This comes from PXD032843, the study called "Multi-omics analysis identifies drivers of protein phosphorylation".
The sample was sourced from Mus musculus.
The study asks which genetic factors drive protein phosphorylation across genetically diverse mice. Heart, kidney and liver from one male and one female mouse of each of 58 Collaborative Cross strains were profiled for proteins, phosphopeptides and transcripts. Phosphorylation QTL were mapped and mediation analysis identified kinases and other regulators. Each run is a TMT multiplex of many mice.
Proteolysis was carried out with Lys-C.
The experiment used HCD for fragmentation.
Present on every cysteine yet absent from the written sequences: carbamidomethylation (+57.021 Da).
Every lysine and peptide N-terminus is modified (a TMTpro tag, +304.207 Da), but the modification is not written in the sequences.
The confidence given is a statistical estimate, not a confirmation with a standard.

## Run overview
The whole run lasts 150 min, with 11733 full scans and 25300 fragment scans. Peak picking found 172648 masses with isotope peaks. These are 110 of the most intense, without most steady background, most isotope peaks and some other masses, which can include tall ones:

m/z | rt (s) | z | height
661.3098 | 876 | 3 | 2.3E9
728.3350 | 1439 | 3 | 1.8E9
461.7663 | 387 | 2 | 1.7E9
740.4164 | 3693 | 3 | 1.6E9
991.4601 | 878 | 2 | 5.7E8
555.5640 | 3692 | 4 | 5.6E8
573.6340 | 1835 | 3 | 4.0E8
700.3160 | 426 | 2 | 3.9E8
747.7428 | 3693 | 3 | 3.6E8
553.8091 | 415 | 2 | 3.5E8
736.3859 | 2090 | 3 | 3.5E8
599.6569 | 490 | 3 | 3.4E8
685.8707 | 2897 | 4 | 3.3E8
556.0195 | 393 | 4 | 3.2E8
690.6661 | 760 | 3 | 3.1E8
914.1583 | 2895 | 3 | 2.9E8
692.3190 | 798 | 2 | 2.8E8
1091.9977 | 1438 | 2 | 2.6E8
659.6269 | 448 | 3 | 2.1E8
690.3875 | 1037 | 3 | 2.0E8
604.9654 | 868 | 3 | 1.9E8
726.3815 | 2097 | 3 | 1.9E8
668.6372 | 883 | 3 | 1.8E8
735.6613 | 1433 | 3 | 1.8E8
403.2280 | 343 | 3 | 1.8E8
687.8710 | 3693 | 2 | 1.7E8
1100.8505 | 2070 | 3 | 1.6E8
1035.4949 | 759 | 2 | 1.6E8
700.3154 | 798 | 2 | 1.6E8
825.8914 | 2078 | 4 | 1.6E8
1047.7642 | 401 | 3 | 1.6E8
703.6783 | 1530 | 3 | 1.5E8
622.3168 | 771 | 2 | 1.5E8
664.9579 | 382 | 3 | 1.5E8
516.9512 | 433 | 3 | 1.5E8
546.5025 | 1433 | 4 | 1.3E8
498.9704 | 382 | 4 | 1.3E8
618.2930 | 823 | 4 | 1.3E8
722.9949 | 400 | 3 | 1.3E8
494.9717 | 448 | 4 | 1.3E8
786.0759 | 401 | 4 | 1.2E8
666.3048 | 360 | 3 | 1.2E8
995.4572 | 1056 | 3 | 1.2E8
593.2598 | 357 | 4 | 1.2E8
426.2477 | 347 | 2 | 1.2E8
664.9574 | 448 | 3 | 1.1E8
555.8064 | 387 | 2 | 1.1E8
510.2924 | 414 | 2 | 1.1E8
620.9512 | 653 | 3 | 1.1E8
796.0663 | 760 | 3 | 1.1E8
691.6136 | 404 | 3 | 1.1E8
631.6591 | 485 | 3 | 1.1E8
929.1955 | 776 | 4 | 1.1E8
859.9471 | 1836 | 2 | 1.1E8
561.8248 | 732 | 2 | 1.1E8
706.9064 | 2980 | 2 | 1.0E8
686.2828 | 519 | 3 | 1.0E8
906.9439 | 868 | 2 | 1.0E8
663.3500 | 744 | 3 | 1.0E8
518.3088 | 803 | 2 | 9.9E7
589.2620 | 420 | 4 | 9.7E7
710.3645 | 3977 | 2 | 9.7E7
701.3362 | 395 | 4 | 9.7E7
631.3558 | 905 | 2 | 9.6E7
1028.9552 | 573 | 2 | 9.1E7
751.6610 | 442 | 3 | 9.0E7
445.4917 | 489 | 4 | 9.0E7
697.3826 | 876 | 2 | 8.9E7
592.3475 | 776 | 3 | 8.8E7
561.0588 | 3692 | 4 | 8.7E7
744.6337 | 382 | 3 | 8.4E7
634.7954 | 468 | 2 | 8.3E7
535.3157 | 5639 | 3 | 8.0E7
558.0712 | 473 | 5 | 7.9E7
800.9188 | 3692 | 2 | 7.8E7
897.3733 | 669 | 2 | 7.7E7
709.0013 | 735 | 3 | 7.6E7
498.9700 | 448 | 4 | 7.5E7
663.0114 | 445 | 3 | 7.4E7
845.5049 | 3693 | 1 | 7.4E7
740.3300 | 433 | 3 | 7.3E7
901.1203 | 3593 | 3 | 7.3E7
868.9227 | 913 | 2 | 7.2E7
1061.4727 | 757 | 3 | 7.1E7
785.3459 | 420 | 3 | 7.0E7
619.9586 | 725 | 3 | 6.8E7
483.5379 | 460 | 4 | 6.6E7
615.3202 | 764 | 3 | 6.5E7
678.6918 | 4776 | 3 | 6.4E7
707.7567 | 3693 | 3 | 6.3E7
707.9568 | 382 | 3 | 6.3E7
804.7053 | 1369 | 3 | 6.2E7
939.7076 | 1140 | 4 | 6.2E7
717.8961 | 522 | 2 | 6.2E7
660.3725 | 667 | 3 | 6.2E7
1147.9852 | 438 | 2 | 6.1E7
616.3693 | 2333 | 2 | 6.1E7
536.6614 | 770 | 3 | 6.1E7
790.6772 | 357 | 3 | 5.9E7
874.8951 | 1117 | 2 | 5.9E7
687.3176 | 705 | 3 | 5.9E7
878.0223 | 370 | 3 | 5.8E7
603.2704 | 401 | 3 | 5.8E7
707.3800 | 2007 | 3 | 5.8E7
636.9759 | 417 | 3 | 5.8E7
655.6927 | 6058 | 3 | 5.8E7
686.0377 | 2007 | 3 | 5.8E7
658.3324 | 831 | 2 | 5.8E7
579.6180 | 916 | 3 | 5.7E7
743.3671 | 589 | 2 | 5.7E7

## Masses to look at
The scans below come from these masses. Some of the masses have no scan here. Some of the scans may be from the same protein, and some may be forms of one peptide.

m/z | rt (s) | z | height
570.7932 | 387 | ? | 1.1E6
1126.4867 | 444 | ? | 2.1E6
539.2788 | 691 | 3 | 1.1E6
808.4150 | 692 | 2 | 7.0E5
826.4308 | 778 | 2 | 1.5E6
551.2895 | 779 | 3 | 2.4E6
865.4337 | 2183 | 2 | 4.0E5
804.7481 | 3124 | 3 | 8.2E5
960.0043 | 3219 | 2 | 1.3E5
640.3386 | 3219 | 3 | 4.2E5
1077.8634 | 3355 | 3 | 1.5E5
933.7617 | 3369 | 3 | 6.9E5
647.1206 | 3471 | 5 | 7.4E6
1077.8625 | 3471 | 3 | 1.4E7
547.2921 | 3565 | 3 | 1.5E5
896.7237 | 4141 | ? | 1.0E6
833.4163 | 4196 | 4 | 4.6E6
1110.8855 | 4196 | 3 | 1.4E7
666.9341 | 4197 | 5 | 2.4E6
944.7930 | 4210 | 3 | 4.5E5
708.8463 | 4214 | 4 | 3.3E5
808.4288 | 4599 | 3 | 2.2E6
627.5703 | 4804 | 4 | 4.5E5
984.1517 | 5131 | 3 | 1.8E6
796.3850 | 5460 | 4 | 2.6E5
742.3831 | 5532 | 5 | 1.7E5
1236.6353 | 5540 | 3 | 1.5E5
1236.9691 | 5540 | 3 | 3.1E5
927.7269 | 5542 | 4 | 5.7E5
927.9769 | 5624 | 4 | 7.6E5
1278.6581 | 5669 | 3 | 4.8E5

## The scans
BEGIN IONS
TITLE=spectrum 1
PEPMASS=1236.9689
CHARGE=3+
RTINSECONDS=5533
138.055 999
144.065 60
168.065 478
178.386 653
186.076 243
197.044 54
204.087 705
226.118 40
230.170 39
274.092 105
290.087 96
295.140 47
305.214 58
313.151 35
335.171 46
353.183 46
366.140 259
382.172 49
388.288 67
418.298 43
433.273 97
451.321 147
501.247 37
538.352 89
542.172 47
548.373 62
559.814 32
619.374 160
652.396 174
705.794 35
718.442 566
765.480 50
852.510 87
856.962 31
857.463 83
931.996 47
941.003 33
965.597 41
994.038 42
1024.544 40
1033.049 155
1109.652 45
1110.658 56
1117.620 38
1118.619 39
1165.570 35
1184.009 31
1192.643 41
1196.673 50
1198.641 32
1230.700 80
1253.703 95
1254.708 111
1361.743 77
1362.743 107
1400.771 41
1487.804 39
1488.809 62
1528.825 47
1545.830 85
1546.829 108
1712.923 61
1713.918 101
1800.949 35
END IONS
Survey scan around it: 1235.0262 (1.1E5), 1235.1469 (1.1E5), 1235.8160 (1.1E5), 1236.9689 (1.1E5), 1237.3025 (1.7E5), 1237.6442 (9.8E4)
Ion assignments: y1 +K = 451.32, y2 +S = 538.35, y3 +N = 652.40, y4 +I = 765.48, y5 +S = 852.51, y6 +L = 965.60, y8 +GS = 1109.65, y9 +S = 1196.67, y10 +G = 1253.70, y11 +F = 1400.77, y12 +S = 1487.80, y14 +PQ = 1712.92, y14²⁺ = 856.96, y18²⁺ = 1033.05, b1 +Q = 433.27, b3 +SV = 619.37, b4 +V = 718.44, b8 = 1117.62, b9 +L = 1230.70, b10 +M = 1361.74, y18-NH3²⁺ = 1024.54, y20-NH3²⁺ = 1165.57, b12-H3PO4 = 1545.83, internal PSQ-H2O = 295.14, internal PSQ = 313.15, internal PPAS = 353.18, intact tag = 305.21, y14²⁺+i = 857.46, y8+i = 1110.66, b8+i = 1118.62, y10+i = 1254.71, b10+i = 1362.74, y12+i = 1488.81, b12-H3PO4+i = 1546.83, y14+i = 1713.92
Best match: QSVVPSQSLMTT[Phospho]PPASPQSFGSGSLSINSK selected as M+1 (80%) / QSVVPSQSLMT[Phospho]TPPASPQSFGSGSLSINSK selected as M+1 (15%)
The doubt is over which residue is modified.

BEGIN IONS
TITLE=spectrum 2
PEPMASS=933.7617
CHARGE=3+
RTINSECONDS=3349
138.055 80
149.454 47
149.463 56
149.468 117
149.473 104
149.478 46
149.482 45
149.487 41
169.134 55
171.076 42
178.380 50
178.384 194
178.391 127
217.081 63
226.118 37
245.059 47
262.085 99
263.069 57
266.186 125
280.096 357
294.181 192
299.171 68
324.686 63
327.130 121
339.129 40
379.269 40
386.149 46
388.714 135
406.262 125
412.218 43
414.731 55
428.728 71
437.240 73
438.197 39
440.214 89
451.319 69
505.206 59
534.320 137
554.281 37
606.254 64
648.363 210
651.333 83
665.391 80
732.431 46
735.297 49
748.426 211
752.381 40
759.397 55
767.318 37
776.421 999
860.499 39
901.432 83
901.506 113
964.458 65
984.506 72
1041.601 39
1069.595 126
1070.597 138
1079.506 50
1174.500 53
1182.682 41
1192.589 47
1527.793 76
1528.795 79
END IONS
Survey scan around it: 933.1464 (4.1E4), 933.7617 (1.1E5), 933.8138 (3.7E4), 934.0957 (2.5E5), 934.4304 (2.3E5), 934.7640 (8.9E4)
Ion assignments: y2 +CT = 280.10, b1 +T = 406.26, b2 +Q = 534.32, b3 +N = 648.36, b4 +Q = 776.42, b7 +PPV = 1069.60, b8 +L = 1182.68, b11 +EDT = 1527.79, y2-H2O = 262.09, y5-H3PO4 = 505.21, y6-H3PO4 = 606.25, y7-H3PO4 = 735.30, y11-H3PO4 = 1174.50, b4-NH3 = 759.40, a4 = 748.43, a7 = 1041.60, internal PPV = 294.18, internal PDN = 327.13, internal PDNI = 440.21, internal PVLED = 554.28, internal PPVLED = 651.33, b7+i = 1070.60, b11+i = 1528.80
Best match: TQNQPPVLEDTPDNIETGS[Phospho]VCT (55%) / TQNQPPVLEDTPDNIET[Phospho]GSVCT (30%) / TQNQPPVLEDT[Phospho]PDNIETGSVCT (15%)
The doubt is over which residue is modified.

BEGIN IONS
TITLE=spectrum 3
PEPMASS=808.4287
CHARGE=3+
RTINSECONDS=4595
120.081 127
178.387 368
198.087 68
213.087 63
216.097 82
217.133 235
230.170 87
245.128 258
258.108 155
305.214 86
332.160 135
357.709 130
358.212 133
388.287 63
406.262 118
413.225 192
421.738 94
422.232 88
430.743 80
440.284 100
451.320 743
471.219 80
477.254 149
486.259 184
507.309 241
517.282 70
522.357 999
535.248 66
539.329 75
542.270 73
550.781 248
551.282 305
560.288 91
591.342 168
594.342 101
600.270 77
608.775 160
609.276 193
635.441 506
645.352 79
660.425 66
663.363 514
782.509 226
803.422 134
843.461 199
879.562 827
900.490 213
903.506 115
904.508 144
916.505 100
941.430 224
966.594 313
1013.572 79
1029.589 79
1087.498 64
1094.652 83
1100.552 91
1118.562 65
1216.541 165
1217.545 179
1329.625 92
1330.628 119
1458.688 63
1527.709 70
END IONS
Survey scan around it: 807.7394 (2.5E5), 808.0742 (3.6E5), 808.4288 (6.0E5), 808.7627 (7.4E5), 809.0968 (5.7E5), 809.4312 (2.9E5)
Ion assignments: y1 +K = 451.32, y2 +A = 522.36, y3 +L = 635.44, y4 +F = 782.51, y5 +P = 879.56, y5²⁺ = 440.28, y6 +S = 966.59, y7 +Q = 1094.65, b1 +T = 406.26, b2 +T = 507.31, b3 +S = 594.34, b7 = 1087.50, b8 +E = 1216.54, b9 +L = 1329.63, b4-H3PO4 = 663.36, b6-H2O = 941.43, b8-H3PO4 = 1118.56, internal QS-H2O = 198.09, internal QS = 216.10, internal PF-CO = 217.13, internal PF = 245.13, internal QE = 258.11, internal SPF = 332.16, internal PFL = 358.21, F immonium = 120.08, intact tag = 305.21, b8+i = 1217.55, b9+i = 1330.63
Best match: TTSS[Phospho]PTQELQSPFLAK (95%)

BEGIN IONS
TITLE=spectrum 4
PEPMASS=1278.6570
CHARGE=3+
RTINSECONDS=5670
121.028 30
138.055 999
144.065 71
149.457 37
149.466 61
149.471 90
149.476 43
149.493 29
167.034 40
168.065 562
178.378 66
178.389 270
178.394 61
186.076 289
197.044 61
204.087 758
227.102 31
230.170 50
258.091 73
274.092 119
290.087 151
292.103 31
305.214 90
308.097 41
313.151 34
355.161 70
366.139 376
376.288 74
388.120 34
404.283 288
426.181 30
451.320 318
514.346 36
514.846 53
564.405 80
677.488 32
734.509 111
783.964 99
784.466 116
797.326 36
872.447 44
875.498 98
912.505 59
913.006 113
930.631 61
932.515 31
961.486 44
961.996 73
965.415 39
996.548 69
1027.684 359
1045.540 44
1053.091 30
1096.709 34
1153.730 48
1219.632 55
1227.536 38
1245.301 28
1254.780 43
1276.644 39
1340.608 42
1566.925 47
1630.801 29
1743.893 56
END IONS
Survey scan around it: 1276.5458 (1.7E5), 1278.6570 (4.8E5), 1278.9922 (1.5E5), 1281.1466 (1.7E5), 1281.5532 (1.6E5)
Ion assignments: y1 +K = 451.32, y2 +I = 564.41, y3 +L = 677.49, y4 +G = 734.51, y6 +PV = 930.63, y7 +P = 1027.68, y7²⁺ = 514.35, y15²⁺ = 961.49, y17²⁺ +PA = 1045.54, b1 +V = 404.28, b6 = 875.50, b7 +G = 932.52, b10 +GTE = 1219.63, b11 +G = 1276.64, b14 +PEQ = 1630.80, b15 +L = 1743.89, y8-H3PO4 = 1096.71, y9-H3PO4 = 1153.73, y10-H3PO4 = 1254.78, y13-H3PO4 = 1566.93, y13-H3PO4²⁺ = 783.96, y15-H3PO4²⁺ = 912.51, y17-H3PO4²⁺ = 996.55, y18-H3PO4²⁺ = 1053.09, a1 = 376.29, internal PSQ = 313.15, internal PEQ = 355.16, internal PAPC = 426.18, intact tag = 305.21, y7²⁺+i = 514.85, y13-H3PO4²⁺+i = 784.47, y15-H3PO4²⁺+i = 913.01, y15²⁺+i = 962.00
Best match: VPM[Oxidation]AGVGGTEGPEQLPAPCPSQTGS[Phospho]PPVGLIK selected as M+1 (95%)

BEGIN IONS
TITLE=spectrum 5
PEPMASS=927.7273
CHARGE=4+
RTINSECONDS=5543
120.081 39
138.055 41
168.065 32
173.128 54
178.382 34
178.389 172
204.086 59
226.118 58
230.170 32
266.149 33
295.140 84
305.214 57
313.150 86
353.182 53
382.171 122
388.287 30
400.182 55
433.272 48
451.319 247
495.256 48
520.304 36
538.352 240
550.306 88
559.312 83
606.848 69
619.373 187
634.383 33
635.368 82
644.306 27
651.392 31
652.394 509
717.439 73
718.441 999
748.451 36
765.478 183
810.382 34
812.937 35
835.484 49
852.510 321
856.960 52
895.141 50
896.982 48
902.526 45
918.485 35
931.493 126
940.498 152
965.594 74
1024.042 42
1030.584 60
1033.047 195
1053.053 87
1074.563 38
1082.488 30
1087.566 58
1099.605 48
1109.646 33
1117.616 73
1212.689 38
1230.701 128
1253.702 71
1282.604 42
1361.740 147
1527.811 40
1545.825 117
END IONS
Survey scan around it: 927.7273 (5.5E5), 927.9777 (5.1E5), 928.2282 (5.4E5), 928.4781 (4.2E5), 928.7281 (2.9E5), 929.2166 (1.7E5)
Ion assignments: y1 +K = 451.32, y2 +S = 538.35, y3 +N = 652.39, y4 +I = 765.48, y5 +S = 852.51, y6 +L = 965.59, y8 +GS = 1109.65, y10 +GS = 1253.70, y14²⁺ = 856.96, y18²⁺ = 1033.05, b1 +Q = 433.27, b2 +S = 520.30, b3 +V = 619.37, b4 +V = 718.44, b6 +PS = 902.53, b7 +Q = 1030.58, b8 +S = 1117.62, b9 +L = 1230.70, b10 +M = 1361.74, y3-H2O = 634.38, y3-NH3 = 635.37, y4-NH3 = 748.45, y5-NH3 = 835.48, y18-H2O²⁺ = 1024.04, y19-H3PO4²⁺ = 1074.56, b8-H2O = 1099.61, b9-H2O = 1212.69, b12-H3PO4 = 1545.83, internal PQ = 226.12, internal PPA = 266.15, internal PSQ-H2O = 295.14, internal PSQ = 313.15, internal PPAS = 353.18, internal PSQS = 400.18, internal PSQSLM = 644.31, F immonium = 120.08, intact tag = 305.21
Best match: QSVVPSQSLMTT[Phospho]PPASPQSFGSGSLSINSK (80%) / QSVVPSQSLMTTPPAS[Phospho]PQSFGSGSLSINSK (10%) / QSVVPSQSLMT[Phospho]TPPASPQSFGSGSLSINSK (5%)
The doubt is over which residue is modified.

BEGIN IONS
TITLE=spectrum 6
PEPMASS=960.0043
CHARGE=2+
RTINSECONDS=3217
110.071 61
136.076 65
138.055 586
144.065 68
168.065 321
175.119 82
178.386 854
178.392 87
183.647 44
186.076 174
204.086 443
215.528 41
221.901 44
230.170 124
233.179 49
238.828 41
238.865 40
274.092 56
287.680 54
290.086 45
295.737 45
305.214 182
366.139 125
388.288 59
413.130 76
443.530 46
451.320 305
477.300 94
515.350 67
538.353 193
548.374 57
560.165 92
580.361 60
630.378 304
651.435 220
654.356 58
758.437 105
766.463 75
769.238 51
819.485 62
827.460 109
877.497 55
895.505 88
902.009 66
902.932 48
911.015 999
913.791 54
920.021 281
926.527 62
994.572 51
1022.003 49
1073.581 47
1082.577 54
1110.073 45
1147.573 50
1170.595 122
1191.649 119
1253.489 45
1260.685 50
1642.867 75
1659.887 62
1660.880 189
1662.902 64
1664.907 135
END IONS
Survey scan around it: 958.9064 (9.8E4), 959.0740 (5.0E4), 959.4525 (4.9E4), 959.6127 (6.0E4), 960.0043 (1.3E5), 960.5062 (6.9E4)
Ion assignments: y1 +K = 451.32, y2 +S = 538.35, y3 +L = 651.44, y4 +D = 766.46, y5 +E = 895.51, y6 +V = 994.57, b2 +PL = 515.35, b3 +D = 630.38, b4 +Q = 758.44, y5-H2O = 877.50, y8-H3PO4 = 1191.65, b5-H3PO4 = 827.46, b6-H3PO4 = 926.53, b8-H3PO4 = 1170.60, precursor-H3PO4²⁺ = 911.02, intact tag = 305.21
Best match: PLDQS[Phospho]VEDLSK (99%)

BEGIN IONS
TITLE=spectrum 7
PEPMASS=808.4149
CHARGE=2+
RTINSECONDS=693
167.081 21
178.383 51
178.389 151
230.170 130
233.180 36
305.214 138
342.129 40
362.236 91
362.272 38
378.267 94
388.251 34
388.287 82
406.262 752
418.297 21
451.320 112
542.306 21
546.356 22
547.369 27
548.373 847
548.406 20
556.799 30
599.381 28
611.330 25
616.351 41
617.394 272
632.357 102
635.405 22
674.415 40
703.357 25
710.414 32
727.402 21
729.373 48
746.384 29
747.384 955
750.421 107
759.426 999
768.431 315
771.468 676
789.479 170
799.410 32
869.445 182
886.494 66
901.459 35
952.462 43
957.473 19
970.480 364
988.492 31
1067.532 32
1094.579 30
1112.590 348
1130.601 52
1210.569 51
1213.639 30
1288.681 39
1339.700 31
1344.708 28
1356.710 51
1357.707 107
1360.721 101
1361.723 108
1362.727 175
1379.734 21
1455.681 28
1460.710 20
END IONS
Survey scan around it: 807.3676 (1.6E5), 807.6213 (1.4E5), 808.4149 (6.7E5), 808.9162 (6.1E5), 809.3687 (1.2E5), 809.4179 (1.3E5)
Ion assignments: y1 +K = 451.32, y2 +P = 548.37, y5 +PGS[Phospho] = 869.45, y8 +PED = 1210.57, b1 +T = 406.26, b3 +PE = 632.36, b4 +D = 747.38, b6 +PG = 901.46, y3-H3PO4 = 617.39, y4-H3PO4 = 674.42, y5-H3PO4 = 771.47, y6-H3PO4 = 886.49, y8-H3PO4 = 1112.59, y8-H3PO4²⁺ = 556.80, b4-H2O = 729.37, b7-H3PO4 = 970.48, b8-H3PO4 = 1067.53, a1 = 378.27, precursor-H3PO4²⁺ = 759.43, precursor-H2O²⁺ = 799.41, internal PED = 342.13, intact tag = 305.21
Best match: TPEDPGS[Phospho]PK (99%)

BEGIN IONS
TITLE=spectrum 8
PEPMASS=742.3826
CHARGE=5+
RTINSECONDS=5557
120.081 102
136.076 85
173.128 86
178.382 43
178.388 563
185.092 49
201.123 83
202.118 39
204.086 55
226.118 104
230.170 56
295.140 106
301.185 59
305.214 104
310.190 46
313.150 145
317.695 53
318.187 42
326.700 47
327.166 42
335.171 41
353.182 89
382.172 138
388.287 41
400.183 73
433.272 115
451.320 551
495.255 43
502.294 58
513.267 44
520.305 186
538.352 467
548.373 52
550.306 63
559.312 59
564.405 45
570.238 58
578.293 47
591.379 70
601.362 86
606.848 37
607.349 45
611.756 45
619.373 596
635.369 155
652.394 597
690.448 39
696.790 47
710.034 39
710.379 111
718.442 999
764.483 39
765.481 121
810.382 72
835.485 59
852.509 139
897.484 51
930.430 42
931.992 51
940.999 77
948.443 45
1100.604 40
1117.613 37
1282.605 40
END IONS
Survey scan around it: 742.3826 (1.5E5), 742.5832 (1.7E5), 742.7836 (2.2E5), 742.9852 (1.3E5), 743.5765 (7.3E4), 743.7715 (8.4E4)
Ion assignments: y1 +K = 451.32, y2 +S = 538.35, y3 +N = 652.39, y3²⁺ = 326.70, y4 +I = 765.48, y5 +S = 852.51, b1 +Q = 433.27, b2 +S = 520.31, b3 +V = 619.37, b4 +V = 718.44, b8 = 1117.61, y3-NH3 = 635.37, y3-H2O²⁺ = 317.70, y3-NH3²⁺ = 318.19, y5-NH3 = 835.49, b2-H2O = 502.29, b3-H2O = 601.36, a3 = 591.38, a4 = 690.45, internal SL-CO = 173.13, internal PS = 185.09, internal SL = 201.12, internal PQ = 226.12, internal PSQ-H2O = 295.14, internal PSQ = 313.15, internal PSQS = 400.18, internal PSQSL = 513.27, F immonium = 120.08, intact tag = 305.21
Best match: QSVVPSQSLMTTPPAS[Phospho]PQSFGSGSLSINSK (30%) / QSVVPSQSLMTT[Phospho]PPASPQSFGSGSLSINSK (25%) / QSVVPS[Phospho]QSLMTTPPASPQSFGSGSLSINSK (10%) / QSVVPSQSLMTTPPASPQS[Phospho]FGSGSLSINSK (5%)
The doubt is over which residue is modified.

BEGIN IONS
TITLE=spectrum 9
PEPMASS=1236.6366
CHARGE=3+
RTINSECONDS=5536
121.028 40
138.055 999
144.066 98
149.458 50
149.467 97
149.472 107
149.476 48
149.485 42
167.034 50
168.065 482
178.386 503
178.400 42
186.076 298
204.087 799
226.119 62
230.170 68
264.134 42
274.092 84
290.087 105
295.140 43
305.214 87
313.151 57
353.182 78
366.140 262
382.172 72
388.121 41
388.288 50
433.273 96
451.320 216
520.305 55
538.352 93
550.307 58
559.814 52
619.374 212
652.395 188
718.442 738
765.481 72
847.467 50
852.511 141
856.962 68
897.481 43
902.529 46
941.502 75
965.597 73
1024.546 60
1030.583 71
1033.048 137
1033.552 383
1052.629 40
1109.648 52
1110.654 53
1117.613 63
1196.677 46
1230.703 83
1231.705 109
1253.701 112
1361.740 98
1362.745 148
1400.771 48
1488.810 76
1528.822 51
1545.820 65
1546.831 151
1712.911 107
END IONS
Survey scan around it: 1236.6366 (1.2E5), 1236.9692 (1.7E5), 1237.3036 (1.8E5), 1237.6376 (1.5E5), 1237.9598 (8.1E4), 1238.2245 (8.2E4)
Ion assignments: y1 +K = 451.32, y2 +S = 538.35, y3 +N = 652.40, y4 +I = 765.48, y5 +S = 852.51, y6 +L = 965.60, y7 +S = 1052.63, y8 +G = 1109.65, y9 +S = 1196.68, y10 +G = 1253.70, y11 +F = 1400.77, y14 +PQS = 1712.91, y14²⁺ = 856.96, y18²⁺ = 1033.05, b1 +Q = 433.27, b2 +S = 520.31, b3 +V = 619.37, b4 +V = 718.44, b6 +PS = 902.53, b7 +Q = 1030.58, b8 +S = 1117.61, b9 +L = 1230.70, b10 +M = 1361.74, b12-H3PO4 = 1545.82, internal PSQ-H2O = 295.14, internal PSQ = 313.15, internal PPAS = 353.18, intact tag = 305.21, y8+i = 1110.65, b9+i = 1231.71, b10+i = 1362.75
Best match: QSVVPSQSLMTT[Phospho]PPASPQSFGSGSLSINSK (70%) / QSVVPSQSLMT[Phospho]TPPASPQSFGSGSLSINSK (15%) / QSVVPSQSLMTTPPAS[Phospho]PQSFGSGSLSINSK (10%)
The doubt is over which residue is modified.

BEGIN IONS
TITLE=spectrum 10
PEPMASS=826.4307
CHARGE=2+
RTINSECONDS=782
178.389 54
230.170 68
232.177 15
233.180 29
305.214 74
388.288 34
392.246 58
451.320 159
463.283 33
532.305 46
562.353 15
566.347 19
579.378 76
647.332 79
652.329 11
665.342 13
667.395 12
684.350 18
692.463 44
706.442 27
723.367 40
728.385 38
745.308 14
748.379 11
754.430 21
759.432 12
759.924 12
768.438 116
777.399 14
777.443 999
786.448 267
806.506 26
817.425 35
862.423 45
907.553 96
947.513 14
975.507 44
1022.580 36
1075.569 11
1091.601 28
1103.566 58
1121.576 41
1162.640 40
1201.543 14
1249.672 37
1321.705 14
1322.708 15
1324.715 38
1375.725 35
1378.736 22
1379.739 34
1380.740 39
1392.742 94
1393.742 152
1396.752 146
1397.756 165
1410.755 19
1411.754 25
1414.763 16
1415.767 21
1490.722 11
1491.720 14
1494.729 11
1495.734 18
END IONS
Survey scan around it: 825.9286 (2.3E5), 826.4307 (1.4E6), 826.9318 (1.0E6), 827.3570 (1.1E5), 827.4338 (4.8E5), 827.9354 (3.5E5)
Ion assignments: y1 +K = 451.32, y2 +Q = 579.38, y3 +L = 692.46, y4 +N = 806.51, y5 +T = 907.55, y6 +D = 1022.58, b1 +S = 392.25, b2 +A = 463.28, b4 +S[Phospho]D = 745.31, b8 = 1201.54, y2-NH3 = 562.35, y7-H3PO4 = 1091.60, y8-H3PO4 = 1162.64, b3-H3PO4 = 532.31, b4-H3PO4 = 647.33, b5-H3PO4 = 748.38, b6-H3PO4 = 862.42, b7-H3PO4 = 975.51, b8-H3PO4 = 1103.57, precursor-H3PO4²⁺ = 777.44, precursor-H2O²⁺ = 817.43, intact tag = 305.21
Best match: SAS[Phospho]DTNLQK (99%)

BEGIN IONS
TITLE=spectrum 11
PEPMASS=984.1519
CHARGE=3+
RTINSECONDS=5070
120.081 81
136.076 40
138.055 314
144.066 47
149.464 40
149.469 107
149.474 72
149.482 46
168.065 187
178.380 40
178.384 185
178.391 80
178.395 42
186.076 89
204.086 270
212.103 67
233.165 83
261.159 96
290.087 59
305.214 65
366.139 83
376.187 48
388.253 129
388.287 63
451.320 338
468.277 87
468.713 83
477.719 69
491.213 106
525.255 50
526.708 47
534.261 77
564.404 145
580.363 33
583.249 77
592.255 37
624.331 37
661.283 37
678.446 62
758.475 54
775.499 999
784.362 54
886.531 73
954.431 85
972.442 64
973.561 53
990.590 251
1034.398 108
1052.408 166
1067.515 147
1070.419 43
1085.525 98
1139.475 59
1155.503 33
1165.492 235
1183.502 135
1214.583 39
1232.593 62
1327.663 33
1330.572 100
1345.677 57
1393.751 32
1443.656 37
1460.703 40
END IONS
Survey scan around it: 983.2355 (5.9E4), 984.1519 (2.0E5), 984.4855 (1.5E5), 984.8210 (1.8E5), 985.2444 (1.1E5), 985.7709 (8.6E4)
Ion assignments: y1 +K = 451.32, y2 +L = 564.40, y3 +N = 678.45, y4 +P = 775.50, y4²⁺ = 388.25, y6 +SQ = 990.59, b1 +Y = 468.28, b6 = 1070.42, b7 +I = 1183.50, b8 +F = 1330.57, b9 +L = 1443.66, y4-NH3 = 758.48, y5-NH3 = 886.53, y6-NH3 = 973.56, b3-H3PO4 = 624.33, b4-H3PO4 = 784.36, b6-H3PO4 = 972.44, b6-H2O = 1052.41, b7-H3PO4 = 1085.53, b7-H2O = 1165.49, b8-H3PO4 = 1232.59, b9-H3PO4 = 1345.68, b10-H3PO4 = 1460.70, a7 = 1155.50, internal PN = 212.10, internal IF-CO = 233.17, internal IF = 261.16, internal FLD = 376.19, internal FLDD = 491.21, F immonium = 120.08, Y immonium = 136.08, intact tag = 305.21
Best match: YSS[Phospho]CSTIFLDDSTVSQPNLK (50%) / YS[Phospho]SCSTIFLDDSTVSQPNLK (40%) / YSSCS[Phospho]TIFLDDSTVSQPNLK (10%)
The doubt is over which residue is modified.

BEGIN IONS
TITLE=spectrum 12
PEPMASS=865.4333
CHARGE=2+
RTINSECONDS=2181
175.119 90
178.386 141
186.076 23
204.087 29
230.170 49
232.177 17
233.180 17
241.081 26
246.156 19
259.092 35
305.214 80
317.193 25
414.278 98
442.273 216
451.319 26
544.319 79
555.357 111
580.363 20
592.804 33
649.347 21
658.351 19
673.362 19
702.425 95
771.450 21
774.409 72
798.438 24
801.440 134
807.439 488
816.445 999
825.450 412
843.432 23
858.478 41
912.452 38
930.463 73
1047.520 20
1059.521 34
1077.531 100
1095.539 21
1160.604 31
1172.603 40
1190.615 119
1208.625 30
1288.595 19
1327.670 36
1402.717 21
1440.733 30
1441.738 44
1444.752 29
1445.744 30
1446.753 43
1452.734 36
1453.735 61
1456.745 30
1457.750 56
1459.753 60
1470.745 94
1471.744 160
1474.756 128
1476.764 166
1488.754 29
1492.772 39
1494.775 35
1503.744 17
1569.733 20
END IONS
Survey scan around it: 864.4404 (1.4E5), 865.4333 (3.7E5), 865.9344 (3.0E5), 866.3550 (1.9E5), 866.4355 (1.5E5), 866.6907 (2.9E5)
Ion assignments: y1 +R = 175.12, y2 +A = 246.16, y3 +A = 317.19, y5 +NL = 544.32, y6 +E = 673.36, y7 +T = 774.41, y11 = 1288.60, b1 +H = 442.27, b2 +L = 555.36, b3 +F = 702.43, y8-H3PO4 = 843.43, y9-H3PO4 = 930.46, y10-H3PO4 = 1077.53, y11-H3PO4 = 1190.62, b4-H2O = 771.45, b5-H3PO4 = 858.48, b9-H3PO4²⁺ = 658.35, a1 = 414.28, precursor-H3PO4²⁺ = 816.45, intact tag = 305.21
Best match: HLFSS[Phospho]TENLAAR (75%) / HLFS[Phospho]STENLAAR (20%)
The doubt is over which residue is modified.

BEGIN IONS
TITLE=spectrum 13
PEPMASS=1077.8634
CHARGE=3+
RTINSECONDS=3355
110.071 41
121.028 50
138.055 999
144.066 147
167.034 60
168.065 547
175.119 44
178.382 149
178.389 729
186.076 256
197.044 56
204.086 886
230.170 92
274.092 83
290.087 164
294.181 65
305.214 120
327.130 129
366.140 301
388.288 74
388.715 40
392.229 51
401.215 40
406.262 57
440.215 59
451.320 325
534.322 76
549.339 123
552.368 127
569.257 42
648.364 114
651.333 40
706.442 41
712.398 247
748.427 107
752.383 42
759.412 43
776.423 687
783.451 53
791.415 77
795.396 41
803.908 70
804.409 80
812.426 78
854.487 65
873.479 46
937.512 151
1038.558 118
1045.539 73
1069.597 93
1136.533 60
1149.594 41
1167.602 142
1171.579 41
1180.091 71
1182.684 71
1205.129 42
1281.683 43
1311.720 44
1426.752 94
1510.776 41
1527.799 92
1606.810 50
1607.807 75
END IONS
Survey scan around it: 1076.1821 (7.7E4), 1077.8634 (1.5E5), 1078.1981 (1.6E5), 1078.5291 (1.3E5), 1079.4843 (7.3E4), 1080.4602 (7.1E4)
Ion assignments: y1 +K = 451.32, y2 +T = 552.37, y3 +C = 712.40, y7 = 1136.53, b1 +T = 406.26, b2 +Q = 534.32, b3 +N = 648.36, b4 +Q = 776.42, b5 +P = 873.48, b7 +PV = 1069.60, b8 +L = 1182.68, b9 +E = 1311.72, b10 +D = 1426.75, b11 +T = 1527.80, y6-H3PO4 = 937.51, y7-H3PO4 = 1038.56, y8-H3PO4 = 1167.60, y12-H3PO4²⁺ = 803.91, b11-NH3 = 1510.78, a4 = 748.43, internal PPV = 294.18, internal PDN = 327.13, internal PDNI = 440.22, internal PDNIE = 569.26, internal PPVLED = 651.33, intact tag = 305.21, y12-H3PO4²⁺+i = 804.41
Best match: TQNQPPVLEDTPDNIETGS[Phospho]VCTK (95%)

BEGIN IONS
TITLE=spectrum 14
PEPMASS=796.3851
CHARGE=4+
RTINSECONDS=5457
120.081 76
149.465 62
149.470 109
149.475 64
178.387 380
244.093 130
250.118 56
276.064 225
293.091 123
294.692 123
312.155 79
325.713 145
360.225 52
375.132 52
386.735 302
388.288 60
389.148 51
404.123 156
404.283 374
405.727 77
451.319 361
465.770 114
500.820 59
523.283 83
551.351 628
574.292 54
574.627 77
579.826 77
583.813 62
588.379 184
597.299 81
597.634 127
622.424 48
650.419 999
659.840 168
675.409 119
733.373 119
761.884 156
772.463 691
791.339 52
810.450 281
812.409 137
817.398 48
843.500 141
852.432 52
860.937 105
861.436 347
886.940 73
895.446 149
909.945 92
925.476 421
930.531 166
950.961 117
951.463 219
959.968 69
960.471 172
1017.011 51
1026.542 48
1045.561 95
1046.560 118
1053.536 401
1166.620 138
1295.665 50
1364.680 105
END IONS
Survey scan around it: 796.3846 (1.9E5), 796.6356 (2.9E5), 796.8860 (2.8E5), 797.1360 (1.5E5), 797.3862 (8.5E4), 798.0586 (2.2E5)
Ion assignments: y1 +K = 451.32, y2 +H = 588.38, y2²⁺ = 294.69, y3 +S = 675.41, y4 +P = 772.46, y4²⁺ = 386.74, y5 +A = 843.50, y6 +S = 930.53, y6²⁺ = 465.77, y7 +D = 1045.56, y7²⁺ = 523.28, y8²⁺ +L = 579.83, y9²⁺ +C = 659.84, y10²⁺ +F = 733.37, y11²⁺ +G = 761.88, y12²⁺ +T = 812.41, y13²⁺ +P = 860.94, y13³⁺ = 574.29, b1 +V = 404.28, b2 +F = 551.35, b3 +V = 650.42, b4 +C = 810.45, b5 +D = 925.48, b6 +Q = 1053.54, b7 +L = 1166.62, b8 +E = 1295.67, y14-H3PO4²⁺ = 895.45, y15-H3PO4²⁺ = 959.97, b9-H3PO4 = 1364.68, a3 = 622.42, internal DQ = 244.09, internal CD = 276.06, internal VCD = 375.13, internal CLD = 389.15, internal CDQ = 404.12, F immonium = 120.08, y13³⁺+i = 574.63, y7+i = 1046.56
Best match: VFVCDQLES[Phospho]PTGFCLDSAPSHK (99%)

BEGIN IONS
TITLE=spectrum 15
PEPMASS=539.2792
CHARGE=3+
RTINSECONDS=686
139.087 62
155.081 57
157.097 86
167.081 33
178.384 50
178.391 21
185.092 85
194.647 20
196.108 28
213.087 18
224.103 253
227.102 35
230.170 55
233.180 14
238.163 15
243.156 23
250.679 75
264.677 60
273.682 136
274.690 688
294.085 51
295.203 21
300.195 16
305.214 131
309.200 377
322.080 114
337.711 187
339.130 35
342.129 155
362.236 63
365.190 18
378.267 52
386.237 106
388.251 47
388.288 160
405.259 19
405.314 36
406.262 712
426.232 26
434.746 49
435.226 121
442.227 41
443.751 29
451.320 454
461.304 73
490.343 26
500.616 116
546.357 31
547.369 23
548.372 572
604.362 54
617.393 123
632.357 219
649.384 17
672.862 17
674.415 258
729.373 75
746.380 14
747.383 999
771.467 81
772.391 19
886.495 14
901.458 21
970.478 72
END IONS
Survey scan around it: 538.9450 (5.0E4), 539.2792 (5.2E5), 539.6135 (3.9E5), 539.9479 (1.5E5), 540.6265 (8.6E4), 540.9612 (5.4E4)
Same neutral mass as scan 7, in a different charge state and at about the same time. Shared peaks include scan 7's b1, b3, b4, b6, y1 and y2.
Ion assignments: y1 +K = 451.32, y2 +P = 548.37, y2²⁺ = 274.69, y4 +GS[Phospho] = 772.39, y5²⁺ +P = 435.23, b1 +T = 406.26, b3 +PE = 632.36, b4 +D = 747.38, b6 +PG = 901.46, y3-H3PO4 = 617.39, y3-H3PO4²⁺ = 309.20, y4-H3PO4 = 674.42, y4-H3PO4²⁺ = 337.71, y5-H3PO4 = 771.47, y5-H3PO4²⁺ = 386.24, y6-H3PO4 = 886.50, y6-H3PO4²⁺ = 443.75, b4-H2O = 729.37, b7-H3PO4 = 970.48, a1 = 378.27, a3 = 604.36, internal PG = 155.08, internal DP-CO = 185.09, internal DP = 213.09, internal PE = 227.10, internal PGS[Phospho] = 322.08, internal PED = 342.13, intact tag = 305.21
Best match: TPEDPGS[Phospho]PK (99%)

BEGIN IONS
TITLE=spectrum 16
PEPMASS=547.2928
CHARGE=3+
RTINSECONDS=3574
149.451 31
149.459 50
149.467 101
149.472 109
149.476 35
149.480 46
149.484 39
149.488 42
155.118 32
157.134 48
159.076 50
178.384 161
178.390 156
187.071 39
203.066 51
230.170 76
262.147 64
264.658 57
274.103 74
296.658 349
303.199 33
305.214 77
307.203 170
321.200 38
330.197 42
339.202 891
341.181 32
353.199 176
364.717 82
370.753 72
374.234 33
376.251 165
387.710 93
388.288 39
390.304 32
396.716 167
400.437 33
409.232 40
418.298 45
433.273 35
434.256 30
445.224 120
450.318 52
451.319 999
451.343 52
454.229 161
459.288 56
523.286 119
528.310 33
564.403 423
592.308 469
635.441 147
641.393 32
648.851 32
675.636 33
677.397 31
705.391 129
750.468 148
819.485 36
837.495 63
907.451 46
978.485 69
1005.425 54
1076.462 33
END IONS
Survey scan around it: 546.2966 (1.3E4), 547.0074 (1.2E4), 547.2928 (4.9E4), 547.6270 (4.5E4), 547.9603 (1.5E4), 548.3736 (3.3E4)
Ion assignments: y1 +K = 451.32, y2 +L = 564.40, y3 +A = 635.44, y4 +D = 750.47, y5 +S = 837.50, b1 +A = 376.25, b2 +M[Oxidation] = 523.29, b6 = 1005.43, b7 +A = 1076.46, y5-H2O = 819.49, b2-CH4SO = 459.29, b3-H3PO4 = 592.31, b4-H3PO4 = 705.39, b6-H3PO4 = 907.45, b7-H3PO4 = 978.49, internal SDA = 274.10, intact tag = 305.21
Best match: AM[Oxidation]S[Phospho]LSDALK (99%)

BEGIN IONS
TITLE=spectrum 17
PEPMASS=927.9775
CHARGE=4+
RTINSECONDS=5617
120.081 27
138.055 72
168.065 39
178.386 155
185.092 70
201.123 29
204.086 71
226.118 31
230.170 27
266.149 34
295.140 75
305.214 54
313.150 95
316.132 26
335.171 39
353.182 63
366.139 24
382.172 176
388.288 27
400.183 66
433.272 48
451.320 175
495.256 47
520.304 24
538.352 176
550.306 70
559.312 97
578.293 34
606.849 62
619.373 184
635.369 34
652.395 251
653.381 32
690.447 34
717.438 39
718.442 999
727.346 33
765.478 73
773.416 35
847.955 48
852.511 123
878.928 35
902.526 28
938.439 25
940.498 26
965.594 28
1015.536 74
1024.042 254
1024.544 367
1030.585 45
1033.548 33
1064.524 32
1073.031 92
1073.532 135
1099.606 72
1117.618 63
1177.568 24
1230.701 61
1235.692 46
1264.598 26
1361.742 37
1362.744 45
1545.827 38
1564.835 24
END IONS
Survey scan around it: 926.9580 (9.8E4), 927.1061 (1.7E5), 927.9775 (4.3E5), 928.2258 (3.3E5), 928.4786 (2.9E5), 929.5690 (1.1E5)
Ion assignments: y1 +K = 451.32, y2 +S = 538.35, y3 +N = 652.40, y4 +I = 765.48, y5 +S = 852.51, y6 +L = 965.59, y18²⁺ = 1073.03, b1 +Q = 433.27, b2 +S = 520.30, b3 +V = 619.37, b4 +V = 718.44, b6 +PS = 902.53, b7 +Q = 1030.59, b8 +S = 1117.62, b9 +L = 1230.70, b10 +M = 1361.74, y3-NH3 = 635.37, y10-H3PO4 = 1235.69, y14-H3PO4²⁺ = 847.96, y18-H3PO4²⁺ = 1024.04, y18-NH3²⁺ = 1064.52, b8-H2O = 1099.61, b12-H2O = 1545.83, a4 = 690.45, internal PS = 185.09, internal SL = 201.12, internal PQ = 226.12, internal PPA = 266.15, internal PSQ-H2O = 295.14, internal PSQ = 313.15, internal PPAS = 353.18, internal PSQS = 400.18, internal PPASPQ = 578.29, F immonium = 120.08, intact tag = 305.21, y18-H3PO4²⁺+i = 1024.54, y18²⁺+i = 1073.53, b10+i = 1362.74
Best match: QSVVPSQSLMTTPPASPQSFGS[Phospho]GSLSINSK selected as M+1 (45%) / QSVVPSQSLMTTPPASPQSFGSGS[Phospho]LSINSK selected as M+1 (25%) / QSVVPSQSLMTTPPAS[Phospho]PQSFGSGSLSINSK selected as M+1 (10%) / QSVVPSQSLMTTPPASPQS[Phospho]FGSGSLSINSK selected as M+1 (10%)
The doubt is over which residue is modified.

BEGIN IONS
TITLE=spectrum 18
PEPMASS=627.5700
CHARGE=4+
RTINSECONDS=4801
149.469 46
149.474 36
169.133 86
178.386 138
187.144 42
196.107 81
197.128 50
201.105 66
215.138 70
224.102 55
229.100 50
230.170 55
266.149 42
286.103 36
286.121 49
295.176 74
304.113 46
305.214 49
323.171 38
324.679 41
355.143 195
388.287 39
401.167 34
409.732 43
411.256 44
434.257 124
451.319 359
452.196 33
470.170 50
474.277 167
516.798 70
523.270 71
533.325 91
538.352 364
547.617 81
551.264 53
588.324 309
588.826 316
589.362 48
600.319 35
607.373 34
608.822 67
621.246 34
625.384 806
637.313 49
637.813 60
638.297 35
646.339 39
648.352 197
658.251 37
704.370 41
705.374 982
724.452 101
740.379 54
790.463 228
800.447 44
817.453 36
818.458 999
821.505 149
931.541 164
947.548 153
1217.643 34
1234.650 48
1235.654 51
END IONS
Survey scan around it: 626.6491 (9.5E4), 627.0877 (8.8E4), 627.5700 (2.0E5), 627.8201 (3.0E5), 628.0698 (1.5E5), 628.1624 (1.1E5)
Ion assignments: y1 +K = 451.32, y2 +S = 538.35, y3 +S = 625.38, y4 +V = 724.45, y5 +P = 821.51, y5²⁺ = 411.26, y7²⁺ +GS[Phospho] = 523.27, y9²⁺ +PM = 637.31, b1 +E = 434.26, b2 +V = 533.33, b3 +D = 648.35, b4 +G = 705.37, b5 +L = 818.46, b6 +L = 931.54, b9 +TSD = 1234.65, y3-H2O = 607.37, y7-H3PO4 = 947.55, y7-H3PO4²⁺ = 474.28, y9-H3PO4²⁺ = 588.32, b5-H2O = 800.45, a5 = 790.46, internal PV-CO = 169.13, internal LT-CO = 187.14, internal PV = 197.13, internal PM-CO = 201.11, internal LT = 215.14, internal PM = 229.10, internal TSD-H2O = 286.10, internal PMG = 286.12, internal TSD = 304.11, internal TSDP = 401.17, intact tag = 305.21, y9-H3PO4²⁺+i = 588.83, y9²⁺+i = 637.81, b9+i = 1235.65
Best match: EVDGLLTSDPMGS[Phospho]PVSSK (99%)

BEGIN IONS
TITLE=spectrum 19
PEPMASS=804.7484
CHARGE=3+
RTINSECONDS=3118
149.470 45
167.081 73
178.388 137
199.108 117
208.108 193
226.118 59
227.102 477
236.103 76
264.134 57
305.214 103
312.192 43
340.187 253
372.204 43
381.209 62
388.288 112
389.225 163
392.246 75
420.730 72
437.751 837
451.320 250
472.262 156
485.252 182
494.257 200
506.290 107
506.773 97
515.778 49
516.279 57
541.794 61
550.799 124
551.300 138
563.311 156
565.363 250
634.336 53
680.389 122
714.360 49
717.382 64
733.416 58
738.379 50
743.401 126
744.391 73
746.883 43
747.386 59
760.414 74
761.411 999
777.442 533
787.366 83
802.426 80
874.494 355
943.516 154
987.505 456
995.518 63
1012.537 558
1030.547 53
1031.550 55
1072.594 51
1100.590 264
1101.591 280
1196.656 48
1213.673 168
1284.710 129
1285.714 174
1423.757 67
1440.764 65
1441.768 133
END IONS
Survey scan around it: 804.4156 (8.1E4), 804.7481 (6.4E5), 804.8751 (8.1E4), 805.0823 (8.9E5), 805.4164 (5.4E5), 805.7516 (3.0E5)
Ion assignments: y1 +K = 451.32, y2 +N = 565.36, y3 +D = 680.39, y4 +P = 777.44, y4²⁺ = 389.23, y5 +P = 874.49, y5²⁺ = 437.75, b1 +S = 392.25, b2 +N = 506.29, b3 +G = 563.31, b5 +PT = 761.41, b7 +PE = 987.51, b8 +L = 1100.59, b9 +L = 1213.67, b10 +A = 1284.71, y4-NH3 = 760.41, y6-H3PO4 = 943.52, y6-H3PO4²⁺ = 472.26, y7-H3PO4 = 1030.55, y7-H3PO4²⁺ = 515.78, y8-H3PO4 = 1101.59, y8-H3PO4²⁺ = 551.30, b5-H2O = 743.40, b5-NH3 = 744.39, b9-NH3 = 1196.66, b12-H3PO4 = 1440.76, a5 = 733.42, a8 = 1072.59, internal PT = 199.11, internal PE = 227.10, internal PEL = 340.19, intact tag = 305.21, y7-H3PO4²⁺+i = 516.28, y7-H3PO4+i = 1031.55, b10+i = 1285.71
Best match: SNGPTPELLASS[Phospho]PPDNK (95%)

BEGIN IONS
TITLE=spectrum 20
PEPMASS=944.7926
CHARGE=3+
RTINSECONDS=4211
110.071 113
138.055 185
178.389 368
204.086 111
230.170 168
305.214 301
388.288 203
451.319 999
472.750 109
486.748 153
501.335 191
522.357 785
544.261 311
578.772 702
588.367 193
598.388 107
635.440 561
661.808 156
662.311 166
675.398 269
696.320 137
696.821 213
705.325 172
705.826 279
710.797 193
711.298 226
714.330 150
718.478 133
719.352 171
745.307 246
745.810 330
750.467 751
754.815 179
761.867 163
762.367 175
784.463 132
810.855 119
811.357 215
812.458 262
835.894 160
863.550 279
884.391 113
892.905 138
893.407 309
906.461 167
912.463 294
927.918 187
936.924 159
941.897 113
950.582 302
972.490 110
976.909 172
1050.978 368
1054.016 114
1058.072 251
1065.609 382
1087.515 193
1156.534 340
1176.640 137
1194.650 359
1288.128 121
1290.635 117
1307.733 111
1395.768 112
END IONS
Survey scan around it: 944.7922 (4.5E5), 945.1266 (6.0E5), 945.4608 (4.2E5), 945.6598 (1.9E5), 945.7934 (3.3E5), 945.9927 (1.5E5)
Ion assignments: y1 +K = 451.32, y2 +A = 522.36, y3 +L = 635.44, y4 +D = 750.47, y5 +L = 863.55, y6 +S = 950.58, y7 +D = 1065.61, y8 +E = 1194.65, y9 +I = 1307.73, b2 +PV = 501.34, b3 +S = 588.37, b4 +S = 675.40, b5 +H = 812.46, b6 +C = 972.49, b6²⁺ = 486.75, b7 +D = 1087.52, b7²⁺ = 544.26, b14²⁺ = 941.90, y8-H2O = 1176.64, b8-H3PO4 = 1156.53, b8-H3PO4²⁺ = 578.77, b10-H2O²⁺ = 710.80, b11-H3PO4²⁺ = 714.33, b12-H2O²⁺ = 810.86, b14-H3PO4²⁺ = 892.91, a5 = 784.46, H immonium = 110.07, intact tag = 305.21, b10-H2O²⁺+i = 711.30, b12-H2O²⁺+i = 811.36
Best match: PVSSHCDS[Phospho]PSSIEDSLDLAK (95%)

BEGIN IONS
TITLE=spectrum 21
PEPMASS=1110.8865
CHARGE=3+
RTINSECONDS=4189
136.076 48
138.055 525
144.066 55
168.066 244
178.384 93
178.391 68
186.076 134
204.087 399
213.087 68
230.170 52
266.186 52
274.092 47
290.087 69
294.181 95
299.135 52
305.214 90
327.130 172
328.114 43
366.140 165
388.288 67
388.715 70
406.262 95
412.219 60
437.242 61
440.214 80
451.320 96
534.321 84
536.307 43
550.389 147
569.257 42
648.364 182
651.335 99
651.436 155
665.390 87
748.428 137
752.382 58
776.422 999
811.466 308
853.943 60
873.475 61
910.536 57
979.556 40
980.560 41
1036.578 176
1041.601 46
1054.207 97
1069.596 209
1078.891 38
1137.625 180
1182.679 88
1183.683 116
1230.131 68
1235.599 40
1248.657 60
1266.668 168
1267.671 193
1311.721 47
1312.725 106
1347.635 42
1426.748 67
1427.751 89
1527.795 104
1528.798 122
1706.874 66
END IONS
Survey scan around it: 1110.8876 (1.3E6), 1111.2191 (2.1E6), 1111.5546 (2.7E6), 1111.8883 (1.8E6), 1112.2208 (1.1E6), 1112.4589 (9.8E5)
Against scan 13, the neutral mass is about 99.07 Da heavier. Shared peaks include that scan's b3, b4, b5, b7, b8, b9, b10 and b11. Shifted by that mass: that scan's y1 to 550.39 (y2 here), y2 to 651.44 (y3 here), y3 to 811.47 (y4 here), y7 to 1235.60 (y8 here).
Ion assignments: y2 +KV = 550.39, y3 +T = 651.44, y4 +C = 811.47, y5 +V = 910.54, y8 +TGS[Phospho] = 1235.60, b1 +T = 406.26, b2 +Q = 534.32, b3 +N = 648.36, b4 +Q = 776.42, b5 +P = 873.48, b7 +PV = 1069.60, b8 +L = 1182.68, b9 +E = 1311.72, b10 +D = 1426.75, b11 +T = 1527.80, y6-H3PO4 = 979.56, y7-H3PO4 = 1036.58, y8-H3PO4 = 1137.63, y9-H3PO4 = 1266.67, a4 = 748.43, a7 = 1041.60, internal PD = 213.09, internal PPV = 294.18, internal PDN = 327.13, internal PDNI = 440.21, internal PPVLE = 536.31, internal PDNIE = 569.26, internal PPVLED = 651.34, intact tag = 305.21, y6-H3PO4+i = 980.56, b8+i = 1183.68, y9-H3PO4+i = 1267.67, b10+i = 1427.75, b11+i = 1528.80
Best match: TQNQPPVLEDTPDNIETGS[Phospho]VCTKV (98%)

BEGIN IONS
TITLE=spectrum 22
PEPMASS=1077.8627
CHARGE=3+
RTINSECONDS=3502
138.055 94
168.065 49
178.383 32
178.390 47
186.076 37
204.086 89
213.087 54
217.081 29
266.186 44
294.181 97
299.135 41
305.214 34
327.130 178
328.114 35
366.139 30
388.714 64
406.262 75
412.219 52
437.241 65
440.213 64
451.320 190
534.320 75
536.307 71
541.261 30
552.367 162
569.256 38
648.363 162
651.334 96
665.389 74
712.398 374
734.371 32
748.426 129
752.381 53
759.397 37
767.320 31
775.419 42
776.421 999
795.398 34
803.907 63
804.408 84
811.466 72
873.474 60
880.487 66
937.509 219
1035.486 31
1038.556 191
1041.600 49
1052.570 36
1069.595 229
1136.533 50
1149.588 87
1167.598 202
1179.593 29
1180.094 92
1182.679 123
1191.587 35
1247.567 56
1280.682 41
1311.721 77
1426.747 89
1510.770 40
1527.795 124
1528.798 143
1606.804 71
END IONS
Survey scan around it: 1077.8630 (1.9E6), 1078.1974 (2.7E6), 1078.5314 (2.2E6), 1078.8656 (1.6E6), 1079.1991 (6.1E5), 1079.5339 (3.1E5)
The same precursor as scan 13, but 2 min later. Recurring here: scan 13's b8, b9, b10, b11, y1, y2, y3 and y7.
Ion assignments: y1 +K = 451.32, y2 +T = 552.37, y3 +C = 712.40, y4 +V = 811.47, y6 +GS[Phospho] = 1035.49, y7 +T = 1136.53, b1 +T = 406.26, b2 +Q = 534.32, b3 +N = 648.36, b4 +Q = 776.42, b5 +P = 873.47, b7 +PV = 1069.60, b8 +L = 1182.68, b9 +E = 1311.72, b10 +D = 1426.75, b11 +T = 1527.80, y5-H3PO4 = 880.49, y6-H3PO4 = 937.51, y7-H3PO4 = 1038.56, y8-H3PO4 = 1167.60, y8-H2O = 1247.57, y9-H3PO4 = 1280.68, y12-H3PO4²⁺ = 803.91, y19-H3PO4²⁺ = 1179.59, b4-NH3 = 759.40, b7-NH3 = 1052.57, b11-NH3 = 1510.77, a4 = 748.43, a7 = 1041.60, internal PD = 213.09, internal DT = 217.08, internal PPV = 294.18, internal PDN = 327.13, internal PDNI = 440.21, internal PPVLE = 536.31, internal PDNIE = 569.26, internal PPVLED = 651.33, intact tag = 305.21, y12-H3PO4²⁺+i = 804.41, b11+i = 1528.80
Best match: TQNQPPVLEDTPDNIETGS[Phospho]VCTK (99%)

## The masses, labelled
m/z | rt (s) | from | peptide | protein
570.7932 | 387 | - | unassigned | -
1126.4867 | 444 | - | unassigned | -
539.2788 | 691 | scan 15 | TPEDPGS[Phospho]PK | Slc23a1
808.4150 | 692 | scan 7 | TPEDPGS[Phospho]PK | Slc23a1
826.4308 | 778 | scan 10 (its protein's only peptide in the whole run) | SAS[Phospho]DTNLQK | Bltp3b (rests on one peptide)
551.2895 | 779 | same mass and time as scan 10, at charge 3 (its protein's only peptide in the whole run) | SAS[Phospho]DTNLQK | Bltp3b (rests on one peptide)
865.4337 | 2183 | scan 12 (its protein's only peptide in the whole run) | HLFSS[Phospho]TENLAAR (site uncertain) | Rab11fip1 (rests on one peptide)
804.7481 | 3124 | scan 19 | SNGPTPELLASS[Phospho]PPDNK | Farp1
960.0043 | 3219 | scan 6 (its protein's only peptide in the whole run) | PLDQS[Phospho]VEDLSK | Fmnl1 (rests on one peptide)
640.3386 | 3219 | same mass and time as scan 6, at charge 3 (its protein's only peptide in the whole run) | PLDQS[Phospho]VEDLSK | Fmnl1 (rests on one peptide)
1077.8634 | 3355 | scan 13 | TQNQPPVLEDTPDNIETGS[Phospho]VCTK | Slc23a1
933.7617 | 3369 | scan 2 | TQNQPPVLEDTPDNIETGS[Phospho]VCT (site uncertain) | Slc23a1
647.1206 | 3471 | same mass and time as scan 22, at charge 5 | TQNQPPVLEDTPDNIETGS[Phospho]VCTK | Slc23a1
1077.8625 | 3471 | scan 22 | TQNQPPVLEDTPDNIETGS[Phospho]VCTK | Slc23a1
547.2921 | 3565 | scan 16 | AM[Oxidation]S[Phospho]LSDALK | Plin1
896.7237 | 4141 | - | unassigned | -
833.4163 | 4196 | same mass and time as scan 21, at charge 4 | TQNQPPVLEDTPDNIETGS[Phospho]VCTKV | Slc23a1
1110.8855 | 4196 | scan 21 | TQNQPPVLEDTPDNIETGS[Phospho]VCTKV | Slc23a1
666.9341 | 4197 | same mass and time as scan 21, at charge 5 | TQNQPPVLEDTPDNIETGS[Phospho]VCTKV | Slc23a1
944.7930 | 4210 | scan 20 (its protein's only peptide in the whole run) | PVSSHCDS[Phospho]PSSIEDSLDLAK | Znf185 (rests on one peptide)
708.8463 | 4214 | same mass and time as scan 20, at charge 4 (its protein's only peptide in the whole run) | PVSSHCDS[Phospho]PSSIEDSLDLAK | Znf185 (rests on one peptide)
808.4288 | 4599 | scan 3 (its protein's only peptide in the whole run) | TTSS[Phospho]PTQELQSPFLAK | Znf185 (rests on one peptide)
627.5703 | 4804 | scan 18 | EVDGLLTSDPMGS[Phospho]PVSSK | Atxn2l
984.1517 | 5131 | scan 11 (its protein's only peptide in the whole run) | YSS[Phospho]CSTIFLDDSTVSQPNLK (site uncertain) | Ccny (rests on one peptide)
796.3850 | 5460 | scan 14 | VFVCDQLES[Phospho]PTGFCLDSAPSHK | Clmn
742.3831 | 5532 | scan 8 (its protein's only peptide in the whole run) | QSVVPSQSLMTTPPAS[Phospho]PQSFGSGSLSINSK (only a guess) | Epb41, if the peptide is right (rests on one peptide)
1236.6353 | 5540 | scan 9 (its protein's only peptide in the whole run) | QSVVPSQSLMTT[Phospho]PPASPQSFGSGSLSINSK (site uncertain) | Epb41 (rests on one peptide)
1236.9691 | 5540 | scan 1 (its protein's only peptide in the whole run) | QSVVPSQSLMTT[Phospho]PPASPQSFGSGSLSINSK selected as M+1 (site uncertain) | Epb41 (rests on one peptide)
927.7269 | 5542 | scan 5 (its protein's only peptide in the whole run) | QSVVPSQSLMTT[Phospho]PPASPQSFGSGSLSINSK (site uncertain) | Epb41 (rests on one peptide)
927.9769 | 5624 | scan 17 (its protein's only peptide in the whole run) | QSVVPSQSLMTTPPASPQSFGS[Phospho]GSLSINSK selected as M+1 (site uncertain) | Epb41 (rests on one peptide)
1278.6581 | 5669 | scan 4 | VPM[Oxidation]AGVGGTEGPEQLPAPCPSQTGS[Phospho]PPVGLIK selected as M+1 | Atxn2l

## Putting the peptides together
- Scans 2, 7, 13, 15, 21 and 22: 4 peptides of Solute carrier family 23 member 1 (Slc23a1, Q9Z2J0). These scans cover residues 3-11 and 582-605 of its 605 residues.
- Scans 3 and 20: 2 peptides of Zinc finger protein 185 (Znf185, Q62394). These scans cover residues 63-78 and 256-275 of its 352 residues.
- Scans 4 and 18: 2 peptides of Ataxin-2-like protein (Atxn2l, Q7TQH0). These scans cover residues 585-602 and 613-644 of its 1049 residues.